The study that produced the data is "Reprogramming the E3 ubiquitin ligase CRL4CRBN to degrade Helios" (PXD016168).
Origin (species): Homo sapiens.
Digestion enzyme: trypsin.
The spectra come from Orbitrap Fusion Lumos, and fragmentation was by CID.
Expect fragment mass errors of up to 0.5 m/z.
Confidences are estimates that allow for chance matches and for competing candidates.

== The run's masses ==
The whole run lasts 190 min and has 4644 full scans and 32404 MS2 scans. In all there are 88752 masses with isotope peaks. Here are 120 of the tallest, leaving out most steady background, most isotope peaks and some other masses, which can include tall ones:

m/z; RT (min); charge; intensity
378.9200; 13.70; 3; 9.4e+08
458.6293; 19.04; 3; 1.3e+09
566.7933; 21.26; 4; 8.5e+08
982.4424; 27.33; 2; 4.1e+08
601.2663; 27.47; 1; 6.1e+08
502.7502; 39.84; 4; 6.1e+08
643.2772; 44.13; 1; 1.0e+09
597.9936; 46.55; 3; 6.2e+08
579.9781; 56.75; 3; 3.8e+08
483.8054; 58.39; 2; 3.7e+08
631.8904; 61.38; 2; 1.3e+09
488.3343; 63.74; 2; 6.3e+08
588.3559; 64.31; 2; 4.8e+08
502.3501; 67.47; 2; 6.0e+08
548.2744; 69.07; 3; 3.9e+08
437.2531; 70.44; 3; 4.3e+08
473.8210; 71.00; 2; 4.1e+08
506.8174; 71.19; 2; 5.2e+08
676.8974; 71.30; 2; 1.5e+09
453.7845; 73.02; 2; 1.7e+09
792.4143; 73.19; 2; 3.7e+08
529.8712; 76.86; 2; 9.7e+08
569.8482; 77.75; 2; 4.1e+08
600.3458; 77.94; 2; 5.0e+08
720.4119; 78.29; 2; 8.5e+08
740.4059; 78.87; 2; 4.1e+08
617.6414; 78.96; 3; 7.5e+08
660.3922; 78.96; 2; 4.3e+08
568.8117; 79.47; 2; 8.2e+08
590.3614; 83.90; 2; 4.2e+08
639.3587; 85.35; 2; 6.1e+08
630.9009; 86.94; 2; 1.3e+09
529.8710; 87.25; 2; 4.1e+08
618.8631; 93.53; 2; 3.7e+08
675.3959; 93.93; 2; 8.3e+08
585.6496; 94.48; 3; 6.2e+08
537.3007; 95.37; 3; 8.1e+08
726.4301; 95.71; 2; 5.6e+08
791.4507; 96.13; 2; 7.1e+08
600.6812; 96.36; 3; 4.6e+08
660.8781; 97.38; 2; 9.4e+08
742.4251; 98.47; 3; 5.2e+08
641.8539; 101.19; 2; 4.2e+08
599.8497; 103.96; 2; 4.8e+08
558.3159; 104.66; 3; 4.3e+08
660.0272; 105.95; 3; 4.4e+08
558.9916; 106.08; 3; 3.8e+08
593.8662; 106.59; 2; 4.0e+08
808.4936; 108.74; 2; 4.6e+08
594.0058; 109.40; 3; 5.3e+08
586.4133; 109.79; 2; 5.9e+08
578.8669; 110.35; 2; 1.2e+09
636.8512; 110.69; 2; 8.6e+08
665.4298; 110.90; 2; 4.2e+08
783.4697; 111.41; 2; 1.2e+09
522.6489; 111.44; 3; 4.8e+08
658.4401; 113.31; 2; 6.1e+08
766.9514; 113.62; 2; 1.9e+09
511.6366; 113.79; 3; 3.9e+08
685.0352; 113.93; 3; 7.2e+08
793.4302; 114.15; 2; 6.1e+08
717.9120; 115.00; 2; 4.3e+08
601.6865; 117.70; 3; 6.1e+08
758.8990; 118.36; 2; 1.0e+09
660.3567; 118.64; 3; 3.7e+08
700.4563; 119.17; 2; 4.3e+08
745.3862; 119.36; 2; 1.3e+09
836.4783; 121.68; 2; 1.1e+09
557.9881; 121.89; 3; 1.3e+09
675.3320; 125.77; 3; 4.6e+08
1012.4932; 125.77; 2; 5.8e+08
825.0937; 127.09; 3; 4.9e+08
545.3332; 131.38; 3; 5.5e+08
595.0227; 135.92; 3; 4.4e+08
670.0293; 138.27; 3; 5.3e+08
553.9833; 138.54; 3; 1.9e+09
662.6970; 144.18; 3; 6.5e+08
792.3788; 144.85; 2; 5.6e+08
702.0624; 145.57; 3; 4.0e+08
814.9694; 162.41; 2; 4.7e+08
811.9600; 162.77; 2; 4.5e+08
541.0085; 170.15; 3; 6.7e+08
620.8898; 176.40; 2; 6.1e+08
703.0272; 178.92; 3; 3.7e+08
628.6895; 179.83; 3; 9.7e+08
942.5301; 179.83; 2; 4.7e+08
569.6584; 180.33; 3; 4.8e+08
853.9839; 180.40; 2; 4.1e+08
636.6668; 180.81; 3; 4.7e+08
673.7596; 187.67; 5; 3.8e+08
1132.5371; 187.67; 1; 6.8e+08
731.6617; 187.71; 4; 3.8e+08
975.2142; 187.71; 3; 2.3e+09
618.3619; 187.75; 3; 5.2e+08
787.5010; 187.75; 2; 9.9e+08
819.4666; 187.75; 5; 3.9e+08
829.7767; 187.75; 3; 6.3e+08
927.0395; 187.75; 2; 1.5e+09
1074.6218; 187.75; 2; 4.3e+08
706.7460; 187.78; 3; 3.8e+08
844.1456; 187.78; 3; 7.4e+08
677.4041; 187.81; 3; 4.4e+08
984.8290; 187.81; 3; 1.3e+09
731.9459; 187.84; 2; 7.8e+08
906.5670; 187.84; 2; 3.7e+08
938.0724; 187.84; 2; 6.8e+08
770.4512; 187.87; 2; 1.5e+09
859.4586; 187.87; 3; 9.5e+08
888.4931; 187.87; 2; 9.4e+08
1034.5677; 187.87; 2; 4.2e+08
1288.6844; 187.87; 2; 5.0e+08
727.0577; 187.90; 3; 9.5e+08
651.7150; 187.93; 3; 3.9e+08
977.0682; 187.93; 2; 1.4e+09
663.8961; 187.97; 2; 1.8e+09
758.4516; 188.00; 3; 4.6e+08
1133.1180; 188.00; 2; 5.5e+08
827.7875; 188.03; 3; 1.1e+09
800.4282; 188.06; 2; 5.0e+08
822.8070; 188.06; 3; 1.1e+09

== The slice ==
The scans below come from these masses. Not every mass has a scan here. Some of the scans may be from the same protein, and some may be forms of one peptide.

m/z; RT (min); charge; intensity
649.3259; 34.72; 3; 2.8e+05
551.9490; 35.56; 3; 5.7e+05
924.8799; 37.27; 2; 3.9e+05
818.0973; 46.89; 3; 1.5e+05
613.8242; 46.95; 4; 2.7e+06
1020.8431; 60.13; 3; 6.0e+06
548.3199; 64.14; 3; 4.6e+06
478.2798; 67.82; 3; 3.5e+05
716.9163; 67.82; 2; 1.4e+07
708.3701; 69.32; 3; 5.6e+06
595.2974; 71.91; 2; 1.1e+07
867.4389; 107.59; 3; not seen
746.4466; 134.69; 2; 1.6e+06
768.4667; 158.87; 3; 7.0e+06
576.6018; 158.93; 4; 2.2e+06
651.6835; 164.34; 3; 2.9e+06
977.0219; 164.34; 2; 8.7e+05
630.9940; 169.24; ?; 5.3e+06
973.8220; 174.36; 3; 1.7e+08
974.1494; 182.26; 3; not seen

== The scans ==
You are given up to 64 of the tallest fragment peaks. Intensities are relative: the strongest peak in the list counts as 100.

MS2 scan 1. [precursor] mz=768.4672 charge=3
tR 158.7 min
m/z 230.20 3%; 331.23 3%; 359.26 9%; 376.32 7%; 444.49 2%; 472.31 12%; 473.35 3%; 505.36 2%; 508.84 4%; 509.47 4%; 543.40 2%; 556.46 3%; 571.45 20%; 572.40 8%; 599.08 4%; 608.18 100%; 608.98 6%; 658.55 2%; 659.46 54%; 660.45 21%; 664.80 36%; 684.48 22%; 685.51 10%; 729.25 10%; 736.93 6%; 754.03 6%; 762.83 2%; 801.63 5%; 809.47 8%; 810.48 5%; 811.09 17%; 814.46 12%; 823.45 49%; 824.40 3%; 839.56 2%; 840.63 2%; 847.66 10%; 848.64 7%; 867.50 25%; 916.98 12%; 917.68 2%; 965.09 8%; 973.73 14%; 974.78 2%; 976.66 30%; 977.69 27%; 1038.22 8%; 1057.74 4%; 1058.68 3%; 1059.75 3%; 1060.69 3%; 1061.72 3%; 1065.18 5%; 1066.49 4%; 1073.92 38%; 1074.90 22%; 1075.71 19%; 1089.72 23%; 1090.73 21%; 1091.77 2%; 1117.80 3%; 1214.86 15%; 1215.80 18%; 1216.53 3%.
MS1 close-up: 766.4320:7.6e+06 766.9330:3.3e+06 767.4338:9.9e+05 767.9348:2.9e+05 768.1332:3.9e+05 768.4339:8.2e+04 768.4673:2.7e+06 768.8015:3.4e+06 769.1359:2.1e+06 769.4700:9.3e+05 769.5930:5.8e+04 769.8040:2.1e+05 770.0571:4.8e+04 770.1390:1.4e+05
Potential peptides:
* (tmt)-ELVLYEIPTK(tmt)PGEK(tmt) - high, 99%
Protein: Valine--tRNA ligase, mitochondrial (VARS2, Q5ST30)
What each peak is: 376.32: y1; 505.36: y2; 659.46: y4; 1117.80: y6; 1214.86: y7; 608.18: y7^2+; 664.80: y8^2+; 729.25: y9^2+; 867.50: y11^2+; 916.98: y12^2+; 359.26: b1; 472.31: b2; 571.45: b3; 684.48: b4; 847.66: b5; 976.66: b6; 1089.72: b7; 823.45: b10^2+; 599.08: y7-H2O^2+; 801.63: y10-H2O^2+; 331.23: a1; 543.40: a3; 473.35: b2 isotope; 572.40: b3 isotope; 660.45: y4 isotope; 685.51: b4 isotope

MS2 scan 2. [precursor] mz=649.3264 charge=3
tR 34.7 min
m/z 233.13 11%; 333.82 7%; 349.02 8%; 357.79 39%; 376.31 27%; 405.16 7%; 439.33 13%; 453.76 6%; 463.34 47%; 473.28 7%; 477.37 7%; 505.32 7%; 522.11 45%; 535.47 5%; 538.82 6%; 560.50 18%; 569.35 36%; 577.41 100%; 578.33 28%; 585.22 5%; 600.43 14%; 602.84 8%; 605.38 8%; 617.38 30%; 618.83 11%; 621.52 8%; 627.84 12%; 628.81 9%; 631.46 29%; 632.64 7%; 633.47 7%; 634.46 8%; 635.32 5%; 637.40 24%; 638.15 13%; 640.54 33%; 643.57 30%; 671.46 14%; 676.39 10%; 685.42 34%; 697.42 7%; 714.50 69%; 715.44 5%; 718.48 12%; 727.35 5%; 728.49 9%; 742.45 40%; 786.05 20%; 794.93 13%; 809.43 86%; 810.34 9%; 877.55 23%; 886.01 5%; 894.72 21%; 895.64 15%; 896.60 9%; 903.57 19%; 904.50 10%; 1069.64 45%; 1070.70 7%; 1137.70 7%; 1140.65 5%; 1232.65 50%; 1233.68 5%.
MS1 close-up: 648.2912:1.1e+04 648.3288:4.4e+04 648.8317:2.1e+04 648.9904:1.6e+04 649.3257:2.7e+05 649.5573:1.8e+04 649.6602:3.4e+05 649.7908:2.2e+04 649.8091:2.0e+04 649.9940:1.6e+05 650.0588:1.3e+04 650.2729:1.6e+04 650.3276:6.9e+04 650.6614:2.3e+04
Potential peptides:
* (tmt)-QGYAC(cam)PYYHNSK(tmt) - high, 99%
Protein: RING finger protein unkempt homolog (UNK, Q9C0B0)
What each peak is: 376.31: y1; 463.34: y2; 577.41: y3; 714.50: y4; 357.79: y4^2+; 877.55: y5; 439.33: y5^2+; 1137.70: y7; 569.35: y7^2+; 794.93: y11^2+; 809.43: b5; 453.76: b6^2+; 1069.64: b7; 535.47: b7^2+; 1232.65: b8; 742.45: b10^2+; 697.42: y4-NH3; 640.54: y8-H2O^2+; 631.46: b4-H2O; 786.05: b11^2+ or y11-H2O^2+; 643.57: precursor-H2O^3+; 632.64: b4-H2O isotope; 715.44: y4 isotope; 810.34: b5 isotope; 1070.70: b7 isotope; 1233.68: b8 isotope

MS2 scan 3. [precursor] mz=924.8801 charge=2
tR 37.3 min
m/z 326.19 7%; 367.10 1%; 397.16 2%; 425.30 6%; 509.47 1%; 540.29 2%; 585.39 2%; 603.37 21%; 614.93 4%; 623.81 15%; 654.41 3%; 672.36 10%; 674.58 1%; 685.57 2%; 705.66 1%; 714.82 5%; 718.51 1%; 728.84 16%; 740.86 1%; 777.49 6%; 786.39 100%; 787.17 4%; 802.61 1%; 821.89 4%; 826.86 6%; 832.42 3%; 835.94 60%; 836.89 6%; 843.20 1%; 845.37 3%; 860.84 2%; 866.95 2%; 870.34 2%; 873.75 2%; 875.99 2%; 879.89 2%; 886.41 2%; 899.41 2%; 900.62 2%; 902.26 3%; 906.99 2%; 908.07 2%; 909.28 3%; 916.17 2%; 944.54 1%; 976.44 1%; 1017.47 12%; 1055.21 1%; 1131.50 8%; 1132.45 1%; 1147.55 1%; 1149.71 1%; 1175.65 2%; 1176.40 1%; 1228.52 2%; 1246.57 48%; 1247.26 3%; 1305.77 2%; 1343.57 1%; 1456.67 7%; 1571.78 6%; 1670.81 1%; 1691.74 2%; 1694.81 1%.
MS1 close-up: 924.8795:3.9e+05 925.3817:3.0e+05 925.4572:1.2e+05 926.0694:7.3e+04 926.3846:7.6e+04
Potential peptides:
* (tmt)-HTGC(cam)C(cam)GDNDPIDVC(cam) - high, 99%
Protein: Inorganic pyrophosphatase (PPA1, Q15181)
What each peak is: 603.37: y5; 832.42: y7; 685.57: b4; 845.37: b5; 1017.47: b7; 1131.50: b8; 1246.57: b9; 623.81: b9^2+; 1343.57: b10; 672.36: b10^2+; 1456.67: b11; 728.84: b11^2+; 1571.78: b12; 786.39: b12^2+; 1670.81: b13; 835.94: b13^2+; 585.39: y5-H2O; 1228.52: b9-H2O; 1132.45: b8 isotope

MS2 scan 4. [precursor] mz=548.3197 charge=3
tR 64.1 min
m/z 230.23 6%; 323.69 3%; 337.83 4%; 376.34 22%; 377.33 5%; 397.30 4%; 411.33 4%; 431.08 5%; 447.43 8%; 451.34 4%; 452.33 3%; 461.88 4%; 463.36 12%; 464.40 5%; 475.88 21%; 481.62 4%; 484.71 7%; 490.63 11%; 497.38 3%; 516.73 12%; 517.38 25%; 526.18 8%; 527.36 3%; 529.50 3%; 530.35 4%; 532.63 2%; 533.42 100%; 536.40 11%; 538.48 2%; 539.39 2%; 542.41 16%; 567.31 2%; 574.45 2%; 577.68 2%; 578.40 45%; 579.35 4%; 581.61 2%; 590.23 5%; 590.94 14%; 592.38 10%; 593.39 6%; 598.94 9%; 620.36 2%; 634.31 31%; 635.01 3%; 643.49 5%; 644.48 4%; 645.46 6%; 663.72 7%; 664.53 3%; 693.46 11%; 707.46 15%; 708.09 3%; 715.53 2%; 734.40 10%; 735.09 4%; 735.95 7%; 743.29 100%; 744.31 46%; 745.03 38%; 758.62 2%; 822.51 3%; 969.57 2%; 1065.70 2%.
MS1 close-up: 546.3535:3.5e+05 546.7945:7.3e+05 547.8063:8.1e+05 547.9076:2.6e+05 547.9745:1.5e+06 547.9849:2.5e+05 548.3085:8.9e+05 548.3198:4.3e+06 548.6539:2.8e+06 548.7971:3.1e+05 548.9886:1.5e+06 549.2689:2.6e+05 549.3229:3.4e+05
Potential peptides:
* (tmt)-SK(tmt)FEDMAK(tmt) - fairly high, 90%
* (tmt)-SK(tmt)FDEMAK(tmt) - very low, 5%
Different peptides fit this precursor.
Protein: High mobility group protein B2 (HMGB2, P26583)
What each peak is (first sequence): 376.34: y1; 447.43: y2; 578.40: y3; 693.46: y4; 822.51: y5; 969.57: y6; 475.88: b4^2+; 1065.70: b5; 533.42: b5^2+; 598.94: b6^2+; 634.31: b7^2+; 542.41: precursor-H2O^3+; 377.33: y1 isotope; 579.35: y3 isotope

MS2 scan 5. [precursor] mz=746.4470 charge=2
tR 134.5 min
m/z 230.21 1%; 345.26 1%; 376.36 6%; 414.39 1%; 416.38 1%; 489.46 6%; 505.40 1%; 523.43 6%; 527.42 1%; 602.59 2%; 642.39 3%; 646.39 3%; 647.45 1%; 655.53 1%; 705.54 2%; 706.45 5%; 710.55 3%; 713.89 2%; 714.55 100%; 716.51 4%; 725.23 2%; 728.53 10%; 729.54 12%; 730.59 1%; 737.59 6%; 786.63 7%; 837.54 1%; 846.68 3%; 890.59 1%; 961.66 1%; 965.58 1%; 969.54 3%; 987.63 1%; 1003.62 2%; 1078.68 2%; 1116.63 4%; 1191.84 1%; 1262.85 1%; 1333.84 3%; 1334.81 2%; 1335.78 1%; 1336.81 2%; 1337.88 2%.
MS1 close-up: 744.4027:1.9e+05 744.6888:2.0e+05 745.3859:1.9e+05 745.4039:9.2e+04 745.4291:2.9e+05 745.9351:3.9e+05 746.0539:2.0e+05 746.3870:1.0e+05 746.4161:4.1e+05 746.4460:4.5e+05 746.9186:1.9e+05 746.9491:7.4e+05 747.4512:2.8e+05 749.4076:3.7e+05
Potential peptides:
* (tmt)-DVM(ox)DALILK(tmt) - fairly high, 90%
Protein: Leucine-rich repeat-containing protein 47 (LRRC47, Q8N1G4)
What each peak is: 376.36: y1; 489.46: y2; 786.63: y5; 706.45: b4; 1003.62: b7; 1116.63: b8; 416.38: a2; 737.59: precursor-H2O^2+

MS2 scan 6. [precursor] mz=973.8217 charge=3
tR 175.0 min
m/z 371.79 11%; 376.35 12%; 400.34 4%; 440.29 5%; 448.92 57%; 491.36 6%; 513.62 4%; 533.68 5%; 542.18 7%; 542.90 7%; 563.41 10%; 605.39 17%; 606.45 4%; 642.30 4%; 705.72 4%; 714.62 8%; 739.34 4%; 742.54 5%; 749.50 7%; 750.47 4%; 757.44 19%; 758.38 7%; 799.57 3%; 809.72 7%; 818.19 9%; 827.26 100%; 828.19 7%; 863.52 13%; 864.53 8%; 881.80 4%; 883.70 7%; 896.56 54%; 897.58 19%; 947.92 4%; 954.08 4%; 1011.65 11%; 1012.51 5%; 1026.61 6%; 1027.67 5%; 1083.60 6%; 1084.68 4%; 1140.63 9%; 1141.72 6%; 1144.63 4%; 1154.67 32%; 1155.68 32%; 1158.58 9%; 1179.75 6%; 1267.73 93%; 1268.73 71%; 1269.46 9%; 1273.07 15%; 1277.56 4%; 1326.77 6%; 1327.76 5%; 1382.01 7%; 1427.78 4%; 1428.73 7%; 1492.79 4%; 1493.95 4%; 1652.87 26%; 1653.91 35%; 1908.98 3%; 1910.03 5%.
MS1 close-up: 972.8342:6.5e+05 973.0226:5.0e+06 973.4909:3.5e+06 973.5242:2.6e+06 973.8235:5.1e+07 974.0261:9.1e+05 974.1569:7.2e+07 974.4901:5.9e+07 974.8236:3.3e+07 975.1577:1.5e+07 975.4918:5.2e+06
Potential peptides:
* (tmt)-GYIWNYGAIPQTWEDPGHNDK(tmt) - high, 99%
Protein: Inorganic pyrophosphatase (PPA1, Q15181)
What each peak is: 376.35: y1; 491.36: y2; 605.39: y3; 742.54: y4; 371.79: y4^2+; 799.57: y5; 400.34: y5^2+; 896.56: y6; 448.92: y6^2+; 1011.65: y7; 1140.63: y8; 1326.77: y9; 1427.78: y10; 714.62: y10^2+; 1652.87: y12; 827.26: y12^2+; 883.70: y13^2+; 563.41: b3; 749.50: b4; 863.52: b5; 1026.61: b6; 1083.60: b7; 1154.67: b8; 1267.73: b9; 1492.79: b11; 1908.98: b14; 1273.07: b20^2+; 818.19: y12-H2O^2+ or y19-H2O^3+; 606.45: y3 isotope; 750.47: b4 isotope; 864.53: b5 isotope; 897.58: y6 isotope; 1027.67: b6 isotope; 1084.68: b7 isotope; 1141.72: y8 isotope; 1268.73: b9 isotope; 1327.76: y9 isotope; 1493.95: b11 isotope

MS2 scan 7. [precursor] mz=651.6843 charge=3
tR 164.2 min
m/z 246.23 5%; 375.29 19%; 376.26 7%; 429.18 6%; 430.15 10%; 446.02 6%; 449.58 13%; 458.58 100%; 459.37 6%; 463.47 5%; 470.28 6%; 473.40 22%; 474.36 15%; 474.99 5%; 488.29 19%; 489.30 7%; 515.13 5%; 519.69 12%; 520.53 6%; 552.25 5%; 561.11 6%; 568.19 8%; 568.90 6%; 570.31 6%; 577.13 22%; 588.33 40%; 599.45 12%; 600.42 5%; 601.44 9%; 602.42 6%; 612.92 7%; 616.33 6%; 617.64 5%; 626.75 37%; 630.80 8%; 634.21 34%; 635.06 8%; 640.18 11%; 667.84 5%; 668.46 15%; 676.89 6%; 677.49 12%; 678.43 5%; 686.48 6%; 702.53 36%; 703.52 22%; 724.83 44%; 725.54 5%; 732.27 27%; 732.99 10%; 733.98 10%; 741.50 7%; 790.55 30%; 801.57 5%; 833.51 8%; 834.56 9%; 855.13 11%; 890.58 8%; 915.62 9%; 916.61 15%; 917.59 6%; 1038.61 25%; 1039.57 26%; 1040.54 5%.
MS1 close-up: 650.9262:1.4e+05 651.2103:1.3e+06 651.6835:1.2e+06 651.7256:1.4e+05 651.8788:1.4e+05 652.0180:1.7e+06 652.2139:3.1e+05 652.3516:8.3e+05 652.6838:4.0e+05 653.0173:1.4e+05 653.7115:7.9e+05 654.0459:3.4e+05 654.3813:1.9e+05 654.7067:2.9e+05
Potential peptides:
* (tmt)-QLQSFGM(ox)DVTLLEAR - high, 99%
Protein: Lysine-specific histone demethylase 1A (KDM1A, O60341)
What each peak is: 246.23: y2; 375.29: y3; 488.29: y4; 601.44: y5; 702.53: y6; 801.57: y7; 916.61: y8; 458.58: y8^2+; 634.21: y11^2+; 599.45: b3; 686.48: b4; 833.51: b5; 890.58: b6; 519.69: b7^2+; 577.13: b8^2+; 626.75: b9^2+; 676.89: b10^2+; 470.28: y4-H2O; 668.46: b4-H2O; 376.26: y3 isotope; 489.30: y4 isotope; 600.42: b3 isotope; 917.59: y8 isotope

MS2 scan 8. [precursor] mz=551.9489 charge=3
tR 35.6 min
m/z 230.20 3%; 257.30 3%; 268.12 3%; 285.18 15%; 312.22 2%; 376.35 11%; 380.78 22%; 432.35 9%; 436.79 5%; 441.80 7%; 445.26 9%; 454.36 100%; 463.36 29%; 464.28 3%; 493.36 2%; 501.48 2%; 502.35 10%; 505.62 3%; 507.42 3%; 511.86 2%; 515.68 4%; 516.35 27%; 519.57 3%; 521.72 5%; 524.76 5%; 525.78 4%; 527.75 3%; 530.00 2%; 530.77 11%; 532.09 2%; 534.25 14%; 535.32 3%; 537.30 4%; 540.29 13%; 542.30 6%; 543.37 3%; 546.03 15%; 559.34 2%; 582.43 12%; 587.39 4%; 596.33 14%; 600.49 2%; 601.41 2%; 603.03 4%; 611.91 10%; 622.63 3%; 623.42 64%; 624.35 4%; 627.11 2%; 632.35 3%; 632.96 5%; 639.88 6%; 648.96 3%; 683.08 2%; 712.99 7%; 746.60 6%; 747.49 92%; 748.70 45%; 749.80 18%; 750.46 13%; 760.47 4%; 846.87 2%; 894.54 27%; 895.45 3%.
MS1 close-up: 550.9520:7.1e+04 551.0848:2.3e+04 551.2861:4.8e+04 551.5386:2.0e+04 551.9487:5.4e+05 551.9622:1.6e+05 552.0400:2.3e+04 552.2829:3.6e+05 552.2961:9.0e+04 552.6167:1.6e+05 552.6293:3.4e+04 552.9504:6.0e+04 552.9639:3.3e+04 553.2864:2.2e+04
Potential peptides:
* (tmt)-SDTVDFHC(cam)SK(tmt) - high, 99%
Protein: Sp110 nuclear body protein (SP110, Q9HB58)
What each peak is: 376.35: y1; 463.36: y2; 623.42: y3; 760.47: y4; 380.78: y4^2+; 454.36: y5^2+; 511.86: y6^2+; 611.91: y8^2+; 432.35: b2; 632.35: b4; 747.49: b5; 894.54: b6; 516.35: b7^2+; 596.33: b8^2+; 639.88: b9^2+; 445.26: y5-H2O^2+ or y2-H2O; 546.03: precursor-H2O^3+; 464.28: y2 isotope; 624.35: y3 isotope; 895.45: b6 isotope

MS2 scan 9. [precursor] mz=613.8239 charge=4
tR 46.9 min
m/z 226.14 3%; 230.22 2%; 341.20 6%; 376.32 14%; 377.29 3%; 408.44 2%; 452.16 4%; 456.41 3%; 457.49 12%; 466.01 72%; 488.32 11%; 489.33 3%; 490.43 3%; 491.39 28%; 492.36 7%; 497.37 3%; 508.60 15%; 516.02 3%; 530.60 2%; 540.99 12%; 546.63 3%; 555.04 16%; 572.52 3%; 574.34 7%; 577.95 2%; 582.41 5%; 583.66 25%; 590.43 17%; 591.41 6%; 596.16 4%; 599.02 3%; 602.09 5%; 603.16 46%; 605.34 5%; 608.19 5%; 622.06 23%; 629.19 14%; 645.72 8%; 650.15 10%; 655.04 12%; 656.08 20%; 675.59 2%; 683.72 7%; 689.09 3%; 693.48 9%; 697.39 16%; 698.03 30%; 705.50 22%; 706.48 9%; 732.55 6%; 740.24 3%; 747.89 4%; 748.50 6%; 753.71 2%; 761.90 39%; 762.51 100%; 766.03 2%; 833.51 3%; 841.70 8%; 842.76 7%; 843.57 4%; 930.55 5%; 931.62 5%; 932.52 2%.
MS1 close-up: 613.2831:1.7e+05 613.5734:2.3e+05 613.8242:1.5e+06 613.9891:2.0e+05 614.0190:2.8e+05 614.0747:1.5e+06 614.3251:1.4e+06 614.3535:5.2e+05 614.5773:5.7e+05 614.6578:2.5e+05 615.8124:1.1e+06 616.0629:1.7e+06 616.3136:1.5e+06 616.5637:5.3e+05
Potential peptides:
* (tmt)-EEQREELLHEPQDVDK(tmt) - high, 99%
Protein: Calmodulin-regulated spectrin-associated protein 1 (CAMSAP1, Q5T5Y3)
What each peak is: 376.32: y1; 491.39: y2; 590.43: y3; 705.50: y4; 833.51: y5; 930.55: y6; 466.01: y6^2+; 599.02: y8^2+; 488.32: b2; 629.19: b8^2+; 697.39: b9^2+; 761.90: b10^2+; 508.60: b10^3+; 540.99: b11^3+; 583.66: b12^3+; 622.06: b13^3+; 377.29: y1 isotope; 489.33: b2 isotope; 492.36: y2 isotope; 591.41: y3 isotope; 706.48: y4 isotope

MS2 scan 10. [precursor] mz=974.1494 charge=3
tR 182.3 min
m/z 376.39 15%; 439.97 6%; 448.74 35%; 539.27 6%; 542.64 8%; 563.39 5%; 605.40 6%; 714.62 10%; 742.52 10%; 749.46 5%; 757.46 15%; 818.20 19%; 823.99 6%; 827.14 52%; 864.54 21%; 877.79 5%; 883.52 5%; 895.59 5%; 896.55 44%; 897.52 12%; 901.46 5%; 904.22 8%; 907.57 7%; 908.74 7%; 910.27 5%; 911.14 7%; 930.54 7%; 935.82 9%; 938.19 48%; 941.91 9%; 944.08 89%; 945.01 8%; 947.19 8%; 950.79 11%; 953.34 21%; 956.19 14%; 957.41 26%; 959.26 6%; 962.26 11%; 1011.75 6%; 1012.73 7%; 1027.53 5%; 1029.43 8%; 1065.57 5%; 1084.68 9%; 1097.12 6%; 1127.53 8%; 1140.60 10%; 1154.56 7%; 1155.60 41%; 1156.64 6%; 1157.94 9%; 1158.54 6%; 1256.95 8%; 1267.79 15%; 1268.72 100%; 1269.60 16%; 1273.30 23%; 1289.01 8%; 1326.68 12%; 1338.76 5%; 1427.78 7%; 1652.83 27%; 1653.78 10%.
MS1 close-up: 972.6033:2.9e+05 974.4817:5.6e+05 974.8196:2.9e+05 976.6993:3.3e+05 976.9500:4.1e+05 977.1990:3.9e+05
Against scan 6, the neutral mass is about 0.98 Da heavier. The peaks in common include that scan's y6^2+, y8, y9, y10, y10^2+, y12, y12^2+ and y13^2+.
Potential peptides:
* (tmt)-GYIWN(deam)YGAIPQTWEDPGHNDK(tmt) - high, 98%
Protein: Inorganic pyrophosphatase (PPA1, Q15181)
What each peak is: 376.39: y1; 605.40: y3; 742.52: y4; 896.55: y6; 448.74: y6^2+; 1140.60: y8; 1326.68: y9; 1427.78: y10; 714.62: y10^2+; 1652.83: y12; 827.14: y12^2+; 883.52: y13^2+; 563.39: b3; 749.46: b4; 864.54: b5; 1027.53: b6; 1084.68: b7; 1155.60: b8; 1268.72: b9; 1158.54: b18^2+; 1273.30: b20^2+; 897.52: y6 isotope; 1156.64: b8 isotope; 1269.60: b9 isotope; 1653.78: y12 isotope

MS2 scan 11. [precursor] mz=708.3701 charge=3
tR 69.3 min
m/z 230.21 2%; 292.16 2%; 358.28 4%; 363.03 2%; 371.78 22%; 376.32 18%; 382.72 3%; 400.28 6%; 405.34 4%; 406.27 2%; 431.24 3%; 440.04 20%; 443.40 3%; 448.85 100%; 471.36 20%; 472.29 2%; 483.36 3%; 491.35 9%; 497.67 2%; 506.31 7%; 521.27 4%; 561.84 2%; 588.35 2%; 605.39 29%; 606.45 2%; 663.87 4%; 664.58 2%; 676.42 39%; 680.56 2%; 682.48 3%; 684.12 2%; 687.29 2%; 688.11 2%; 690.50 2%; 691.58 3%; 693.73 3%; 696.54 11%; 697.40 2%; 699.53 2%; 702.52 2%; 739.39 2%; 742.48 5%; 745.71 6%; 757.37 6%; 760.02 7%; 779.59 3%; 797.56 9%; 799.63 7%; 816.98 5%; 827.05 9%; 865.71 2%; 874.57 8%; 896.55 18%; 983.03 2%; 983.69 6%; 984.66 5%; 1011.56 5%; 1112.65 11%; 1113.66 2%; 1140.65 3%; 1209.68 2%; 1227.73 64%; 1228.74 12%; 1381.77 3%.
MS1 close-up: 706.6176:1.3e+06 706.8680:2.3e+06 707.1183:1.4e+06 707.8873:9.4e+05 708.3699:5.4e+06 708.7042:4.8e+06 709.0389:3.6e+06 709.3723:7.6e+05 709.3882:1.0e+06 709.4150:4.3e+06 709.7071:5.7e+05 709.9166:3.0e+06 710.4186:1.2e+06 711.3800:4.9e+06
Relative to scan 6, this peptide measures about 796.35 Da lighter. Recurring here: that scan's y4^2+, y5, y5^2+, y6, y6^2+, y7, y8 and y12^2+. Moved by the same mass: that scan's b8 to 358.28 (b2 here), b9 to 471.36 (b3 here), b11 to 696.54 (b5 here), b14 to 1112.65 (b8 here).
Potential peptides:
* (tmt)-GAIPQTWEDPGHNDK(tmt) - high, 99%
Protein: Inorganic pyrophosphatase (PPA1, Q15181)
What each peak is: 376.32: y1; 491.35: y2; 605.39: y3; 742.48: y4; 371.78: y4^2+; 799.63: y5; 400.28: y5^2+; 896.55: y6; 448.85: y6^2+; 1011.56: y7; 506.31: y7^2+; 1140.65: y8; 663.87: y9^2+; 827.05: y12^2+; 358.28: b2; 471.36: b3; 696.54: b5; 797.56: b6; 983.69: b7; 1112.65: b8; 1227.73: b9; 1381.77: b11; 691.58: b11^2+; 760.02: b12^2+; 816.98: b13^2+; 588.35: y3-NH3; 779.59: b6-H2O; 483.36: b7-H2O^2+; 1209.68: b9-H2O; 682.48: b11-H2O^2+; 443.40: a3; 472.29: b3 isotope; 606.45: y3 isotope; 697.40: b5 isotope; 1113.66: b8 isotope; 1228.74: b9 isotope

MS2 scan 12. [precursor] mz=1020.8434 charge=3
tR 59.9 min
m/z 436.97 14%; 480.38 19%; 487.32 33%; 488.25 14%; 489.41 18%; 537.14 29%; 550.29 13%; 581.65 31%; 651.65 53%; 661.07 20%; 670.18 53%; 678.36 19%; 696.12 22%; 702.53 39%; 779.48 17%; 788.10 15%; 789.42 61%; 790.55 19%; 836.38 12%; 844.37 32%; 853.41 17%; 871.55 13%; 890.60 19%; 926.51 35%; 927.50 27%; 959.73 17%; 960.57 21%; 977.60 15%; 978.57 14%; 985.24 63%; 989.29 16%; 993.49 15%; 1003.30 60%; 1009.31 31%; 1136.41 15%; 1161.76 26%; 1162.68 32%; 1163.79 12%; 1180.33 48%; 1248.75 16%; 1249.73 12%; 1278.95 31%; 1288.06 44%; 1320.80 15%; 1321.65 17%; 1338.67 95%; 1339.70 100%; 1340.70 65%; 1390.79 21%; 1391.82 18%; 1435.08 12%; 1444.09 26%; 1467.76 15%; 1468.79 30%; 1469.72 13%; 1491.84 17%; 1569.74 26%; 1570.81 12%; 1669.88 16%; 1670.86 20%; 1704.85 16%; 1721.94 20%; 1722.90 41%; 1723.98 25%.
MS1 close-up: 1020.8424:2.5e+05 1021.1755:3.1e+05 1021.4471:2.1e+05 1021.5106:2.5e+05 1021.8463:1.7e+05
Potential peptides:
* (tmt)-TQSGSSLSLASAATTEPESVHSGGTPSQR as its M+1 isotope - fairly high, 90%
Protein: Calmodulin-regulated spectrin-associated protein 1 (CAMSAP1, Q5T5Y3)
What each peak is: 487.32: y4; 702.53: y7; 789.42: y8; 926.51: y9; 1338.67: y13; 1467.76: y14; 1669.88: y16; 985.24: y20^2+; 890.60: b7; 977.60: b8; 1161.76: b10; 1248.75: b11; 1390.79: b13; 696.12: b13^2+; 1491.84: b14; 1721.94: b16; 1136.41: b21^2+; 1321.65: y13-NH3; 960.57: b8-NH3; 788.10: b15-H2O^2+; 1704.85: b16-NH3; 1009.31: b19-H2O^2+; 488.25: y4 isotope; 790.55: y8 isotope; 1249.73: b11 isotope; 1339.70: y13 isotope; 1391.82: b13 isotope; 1670.86: y16 isotope

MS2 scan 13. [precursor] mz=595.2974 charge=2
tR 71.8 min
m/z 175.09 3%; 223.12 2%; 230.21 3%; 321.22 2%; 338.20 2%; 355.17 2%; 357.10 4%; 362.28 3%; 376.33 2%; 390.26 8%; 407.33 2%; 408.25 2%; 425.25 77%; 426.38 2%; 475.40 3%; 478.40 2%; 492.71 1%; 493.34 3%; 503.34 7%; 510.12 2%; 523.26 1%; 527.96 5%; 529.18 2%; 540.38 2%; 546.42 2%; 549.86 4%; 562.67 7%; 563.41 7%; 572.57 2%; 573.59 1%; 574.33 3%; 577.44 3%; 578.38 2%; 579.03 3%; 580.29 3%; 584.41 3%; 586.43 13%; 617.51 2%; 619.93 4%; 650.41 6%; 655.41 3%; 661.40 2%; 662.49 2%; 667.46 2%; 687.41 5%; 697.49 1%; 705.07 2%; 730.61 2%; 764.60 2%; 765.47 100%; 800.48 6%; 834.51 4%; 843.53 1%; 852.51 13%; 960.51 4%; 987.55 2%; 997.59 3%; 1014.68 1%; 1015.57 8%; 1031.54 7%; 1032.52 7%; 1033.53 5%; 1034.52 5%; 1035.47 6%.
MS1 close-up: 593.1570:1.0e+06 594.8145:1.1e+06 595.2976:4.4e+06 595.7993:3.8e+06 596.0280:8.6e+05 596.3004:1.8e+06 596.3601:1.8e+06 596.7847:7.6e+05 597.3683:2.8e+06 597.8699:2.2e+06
Potential peptides:
* (tmt)-C(cam)LFDSYR - high, 99%
Protein: Calmodulin-regulated spectrin-associated protein 1 (CAMSAP1, Q5T5Y3)
What each peak is: 175.09: y1; 425.25: y3; 540.38: y4; 687.41: y5; 800.48: y6; 390.26: b1; 503.34: b2; 650.41: b3; 765.47: b4; 852.51: b5; 1015.57: b6; 321.22: y2-NH3; 408.25: y3-NH3; 834.51: b5-H2O; 997.59: b6-H2O; 362.28: a1; 475.40: a2; 987.55: a6; 586.43: precursor-H2O^2+; 426.38: y3 isotope

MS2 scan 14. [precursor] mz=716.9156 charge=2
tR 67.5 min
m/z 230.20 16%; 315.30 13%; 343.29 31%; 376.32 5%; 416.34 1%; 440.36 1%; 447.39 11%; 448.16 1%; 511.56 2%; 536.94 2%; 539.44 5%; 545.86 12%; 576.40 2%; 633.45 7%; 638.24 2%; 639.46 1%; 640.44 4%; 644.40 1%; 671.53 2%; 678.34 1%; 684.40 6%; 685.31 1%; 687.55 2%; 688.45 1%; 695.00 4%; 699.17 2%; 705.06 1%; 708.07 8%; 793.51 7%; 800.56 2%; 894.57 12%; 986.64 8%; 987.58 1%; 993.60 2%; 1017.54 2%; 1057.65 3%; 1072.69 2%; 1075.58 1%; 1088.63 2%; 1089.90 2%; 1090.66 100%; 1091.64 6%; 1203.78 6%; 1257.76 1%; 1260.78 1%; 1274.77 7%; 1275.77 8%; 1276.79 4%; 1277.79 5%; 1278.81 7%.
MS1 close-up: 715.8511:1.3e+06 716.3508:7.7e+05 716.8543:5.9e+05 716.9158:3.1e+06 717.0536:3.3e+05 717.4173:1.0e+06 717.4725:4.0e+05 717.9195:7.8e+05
Potential peptides:
* (tmt)-LPVTC(cam)GEAK(tmt) - high, 99%
Protein: Sp110 nuclear body protein (SP110, Q9HB58)
What each peak is: 376.32: y1; 447.39: y2; 576.40: y3; 633.45: y4; 793.51: y5; 894.57: y6; 1090.66: y8; 545.86: y8^2+; 343.29: b1; 539.44: b3; 640.44: b4; 800.56: b5; 986.64: b7; 1057.65: b8; 315.30: a1; 708.07: precursor-H2O^2+; 987.58: b7 isotope; 1091.64: y8 isotope

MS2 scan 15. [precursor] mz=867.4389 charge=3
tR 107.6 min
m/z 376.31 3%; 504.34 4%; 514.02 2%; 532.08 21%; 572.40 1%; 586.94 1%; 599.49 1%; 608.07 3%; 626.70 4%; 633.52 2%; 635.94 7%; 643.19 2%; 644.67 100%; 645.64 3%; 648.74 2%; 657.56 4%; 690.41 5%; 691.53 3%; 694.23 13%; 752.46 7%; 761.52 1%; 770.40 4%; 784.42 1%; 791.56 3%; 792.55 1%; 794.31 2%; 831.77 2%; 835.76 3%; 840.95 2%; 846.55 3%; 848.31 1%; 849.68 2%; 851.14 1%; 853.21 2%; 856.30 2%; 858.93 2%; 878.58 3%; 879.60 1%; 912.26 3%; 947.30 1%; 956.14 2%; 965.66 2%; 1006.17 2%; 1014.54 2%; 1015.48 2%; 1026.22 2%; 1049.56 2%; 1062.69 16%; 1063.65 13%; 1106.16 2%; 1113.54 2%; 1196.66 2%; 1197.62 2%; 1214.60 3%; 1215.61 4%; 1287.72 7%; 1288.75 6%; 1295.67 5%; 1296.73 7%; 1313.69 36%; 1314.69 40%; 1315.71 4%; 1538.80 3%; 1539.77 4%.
Potential peptides:
* ENFC(cam)NIHVSLVPQPSSTGEQK(tmt) - high, 99%
Protein: CTP synthase 1 (CTPS1, P17812)
What each peak is: 376.31: y1; 504.34: y2; 690.41: y4; 791.56: y5; 878.58: y6; 1062.69: y8; 532.08: y8^2+; 1287.72: y10; 644.67: y10^2+; 694.23: y11^2+; 912.26: y15^2+; 1014.54: b8; 1214.60: b10; 608.07: b10^2+; 1313.69: b11; 657.56: b11^2+; 1538.80: b13; 1197.62: b10-NH3; 1295.67: b11-H2O; 1296.73: b11-NH3; 691.53: y4 isotope; 792.55: y5 isotope; 879.60: y6 isotope; 1063.65: y8 isotope; 1288.75: y10 isotope

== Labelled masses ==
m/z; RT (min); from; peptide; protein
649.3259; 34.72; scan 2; (tmt)-QGYAC(cam)PYYHNSK(tmt); UNK
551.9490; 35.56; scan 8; (tmt)-SDTVDFHC(cam)SK(tmt); SP110
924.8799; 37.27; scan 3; (tmt)-HTGC(cam)C(cam)GDNDPIDVC(cam); PPA1
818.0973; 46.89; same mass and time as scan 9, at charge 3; (tmt)-EEQREELLHEPQDVDK(tmt); CAMSAP1
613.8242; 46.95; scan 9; (tmt)-EEQREELLHEPQDVDK(tmt); CAMSAP1
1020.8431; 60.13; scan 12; (tmt)-TQSGSSLSLASAATTEPESVHSGGTPSQR as its M+1 isotope; CAMSAP1
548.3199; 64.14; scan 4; (tmt)-SK(tmt)FEDMAK(tmt); HMGB2
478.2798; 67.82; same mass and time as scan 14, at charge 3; (tmt)-LPVTC(cam)GEAK(tmt); SP110
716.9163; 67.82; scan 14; (tmt)-LPVTC(cam)GEAK(tmt); SP110
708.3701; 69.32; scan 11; (tmt)-GAIPQTWEDPGHNDK(tmt); PPA1
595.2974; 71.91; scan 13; (tmt)-C(cam)LFDSYR; CAMSAP1
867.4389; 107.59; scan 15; ENFC(cam)NIHVSLVPQPSSTGEQK(tmt); CTPS1
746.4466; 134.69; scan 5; (tmt)-DVM(ox)DALILK(tmt); LRRC47
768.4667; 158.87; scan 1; (tmt)-ELVLYEIPTK(tmt)PGEK(tmt); VARS2
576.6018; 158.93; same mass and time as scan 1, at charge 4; (tmt)-ELVLYEIPTK(tmt)PGEK(tmt); VARS2
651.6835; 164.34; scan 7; (tmt)-QLQSFGM(ox)DVTLLEAR; KDM1A
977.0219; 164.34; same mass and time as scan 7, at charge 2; (tmt)-QLQSFGM(ox)DVTLLEAR; KDM1A
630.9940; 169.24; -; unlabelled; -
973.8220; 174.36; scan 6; (tmt)-GYIWNYGAIPQTWEDPGHNDK(tmt); PPA1
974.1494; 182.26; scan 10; (tmt)-GYIWN(deam)YGAIPQTWEDPGHNDK(tmt); PPA1

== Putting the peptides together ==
- Scans 3, 6, 10 and 11: 3 peptides of Inorganic pyrophosphatase (PPA1, Q15181). These scans cover residues 89-123 of its 289 residues.
- Scans 8 and 14: 2 peptides of Sp110 nuclear body protein (SP110, Q9HB58). These scans cover residues 454-472 of its 689 residues.
- Scans 9, 12 and 13: 3 peptides of Calmodulin-regulated spectrin-associated protein 1 (CAMSAP1, Q5T5Y3). These scans cover residues 961-976, 1164-1170 and 1396-1424 of its 1602 residues.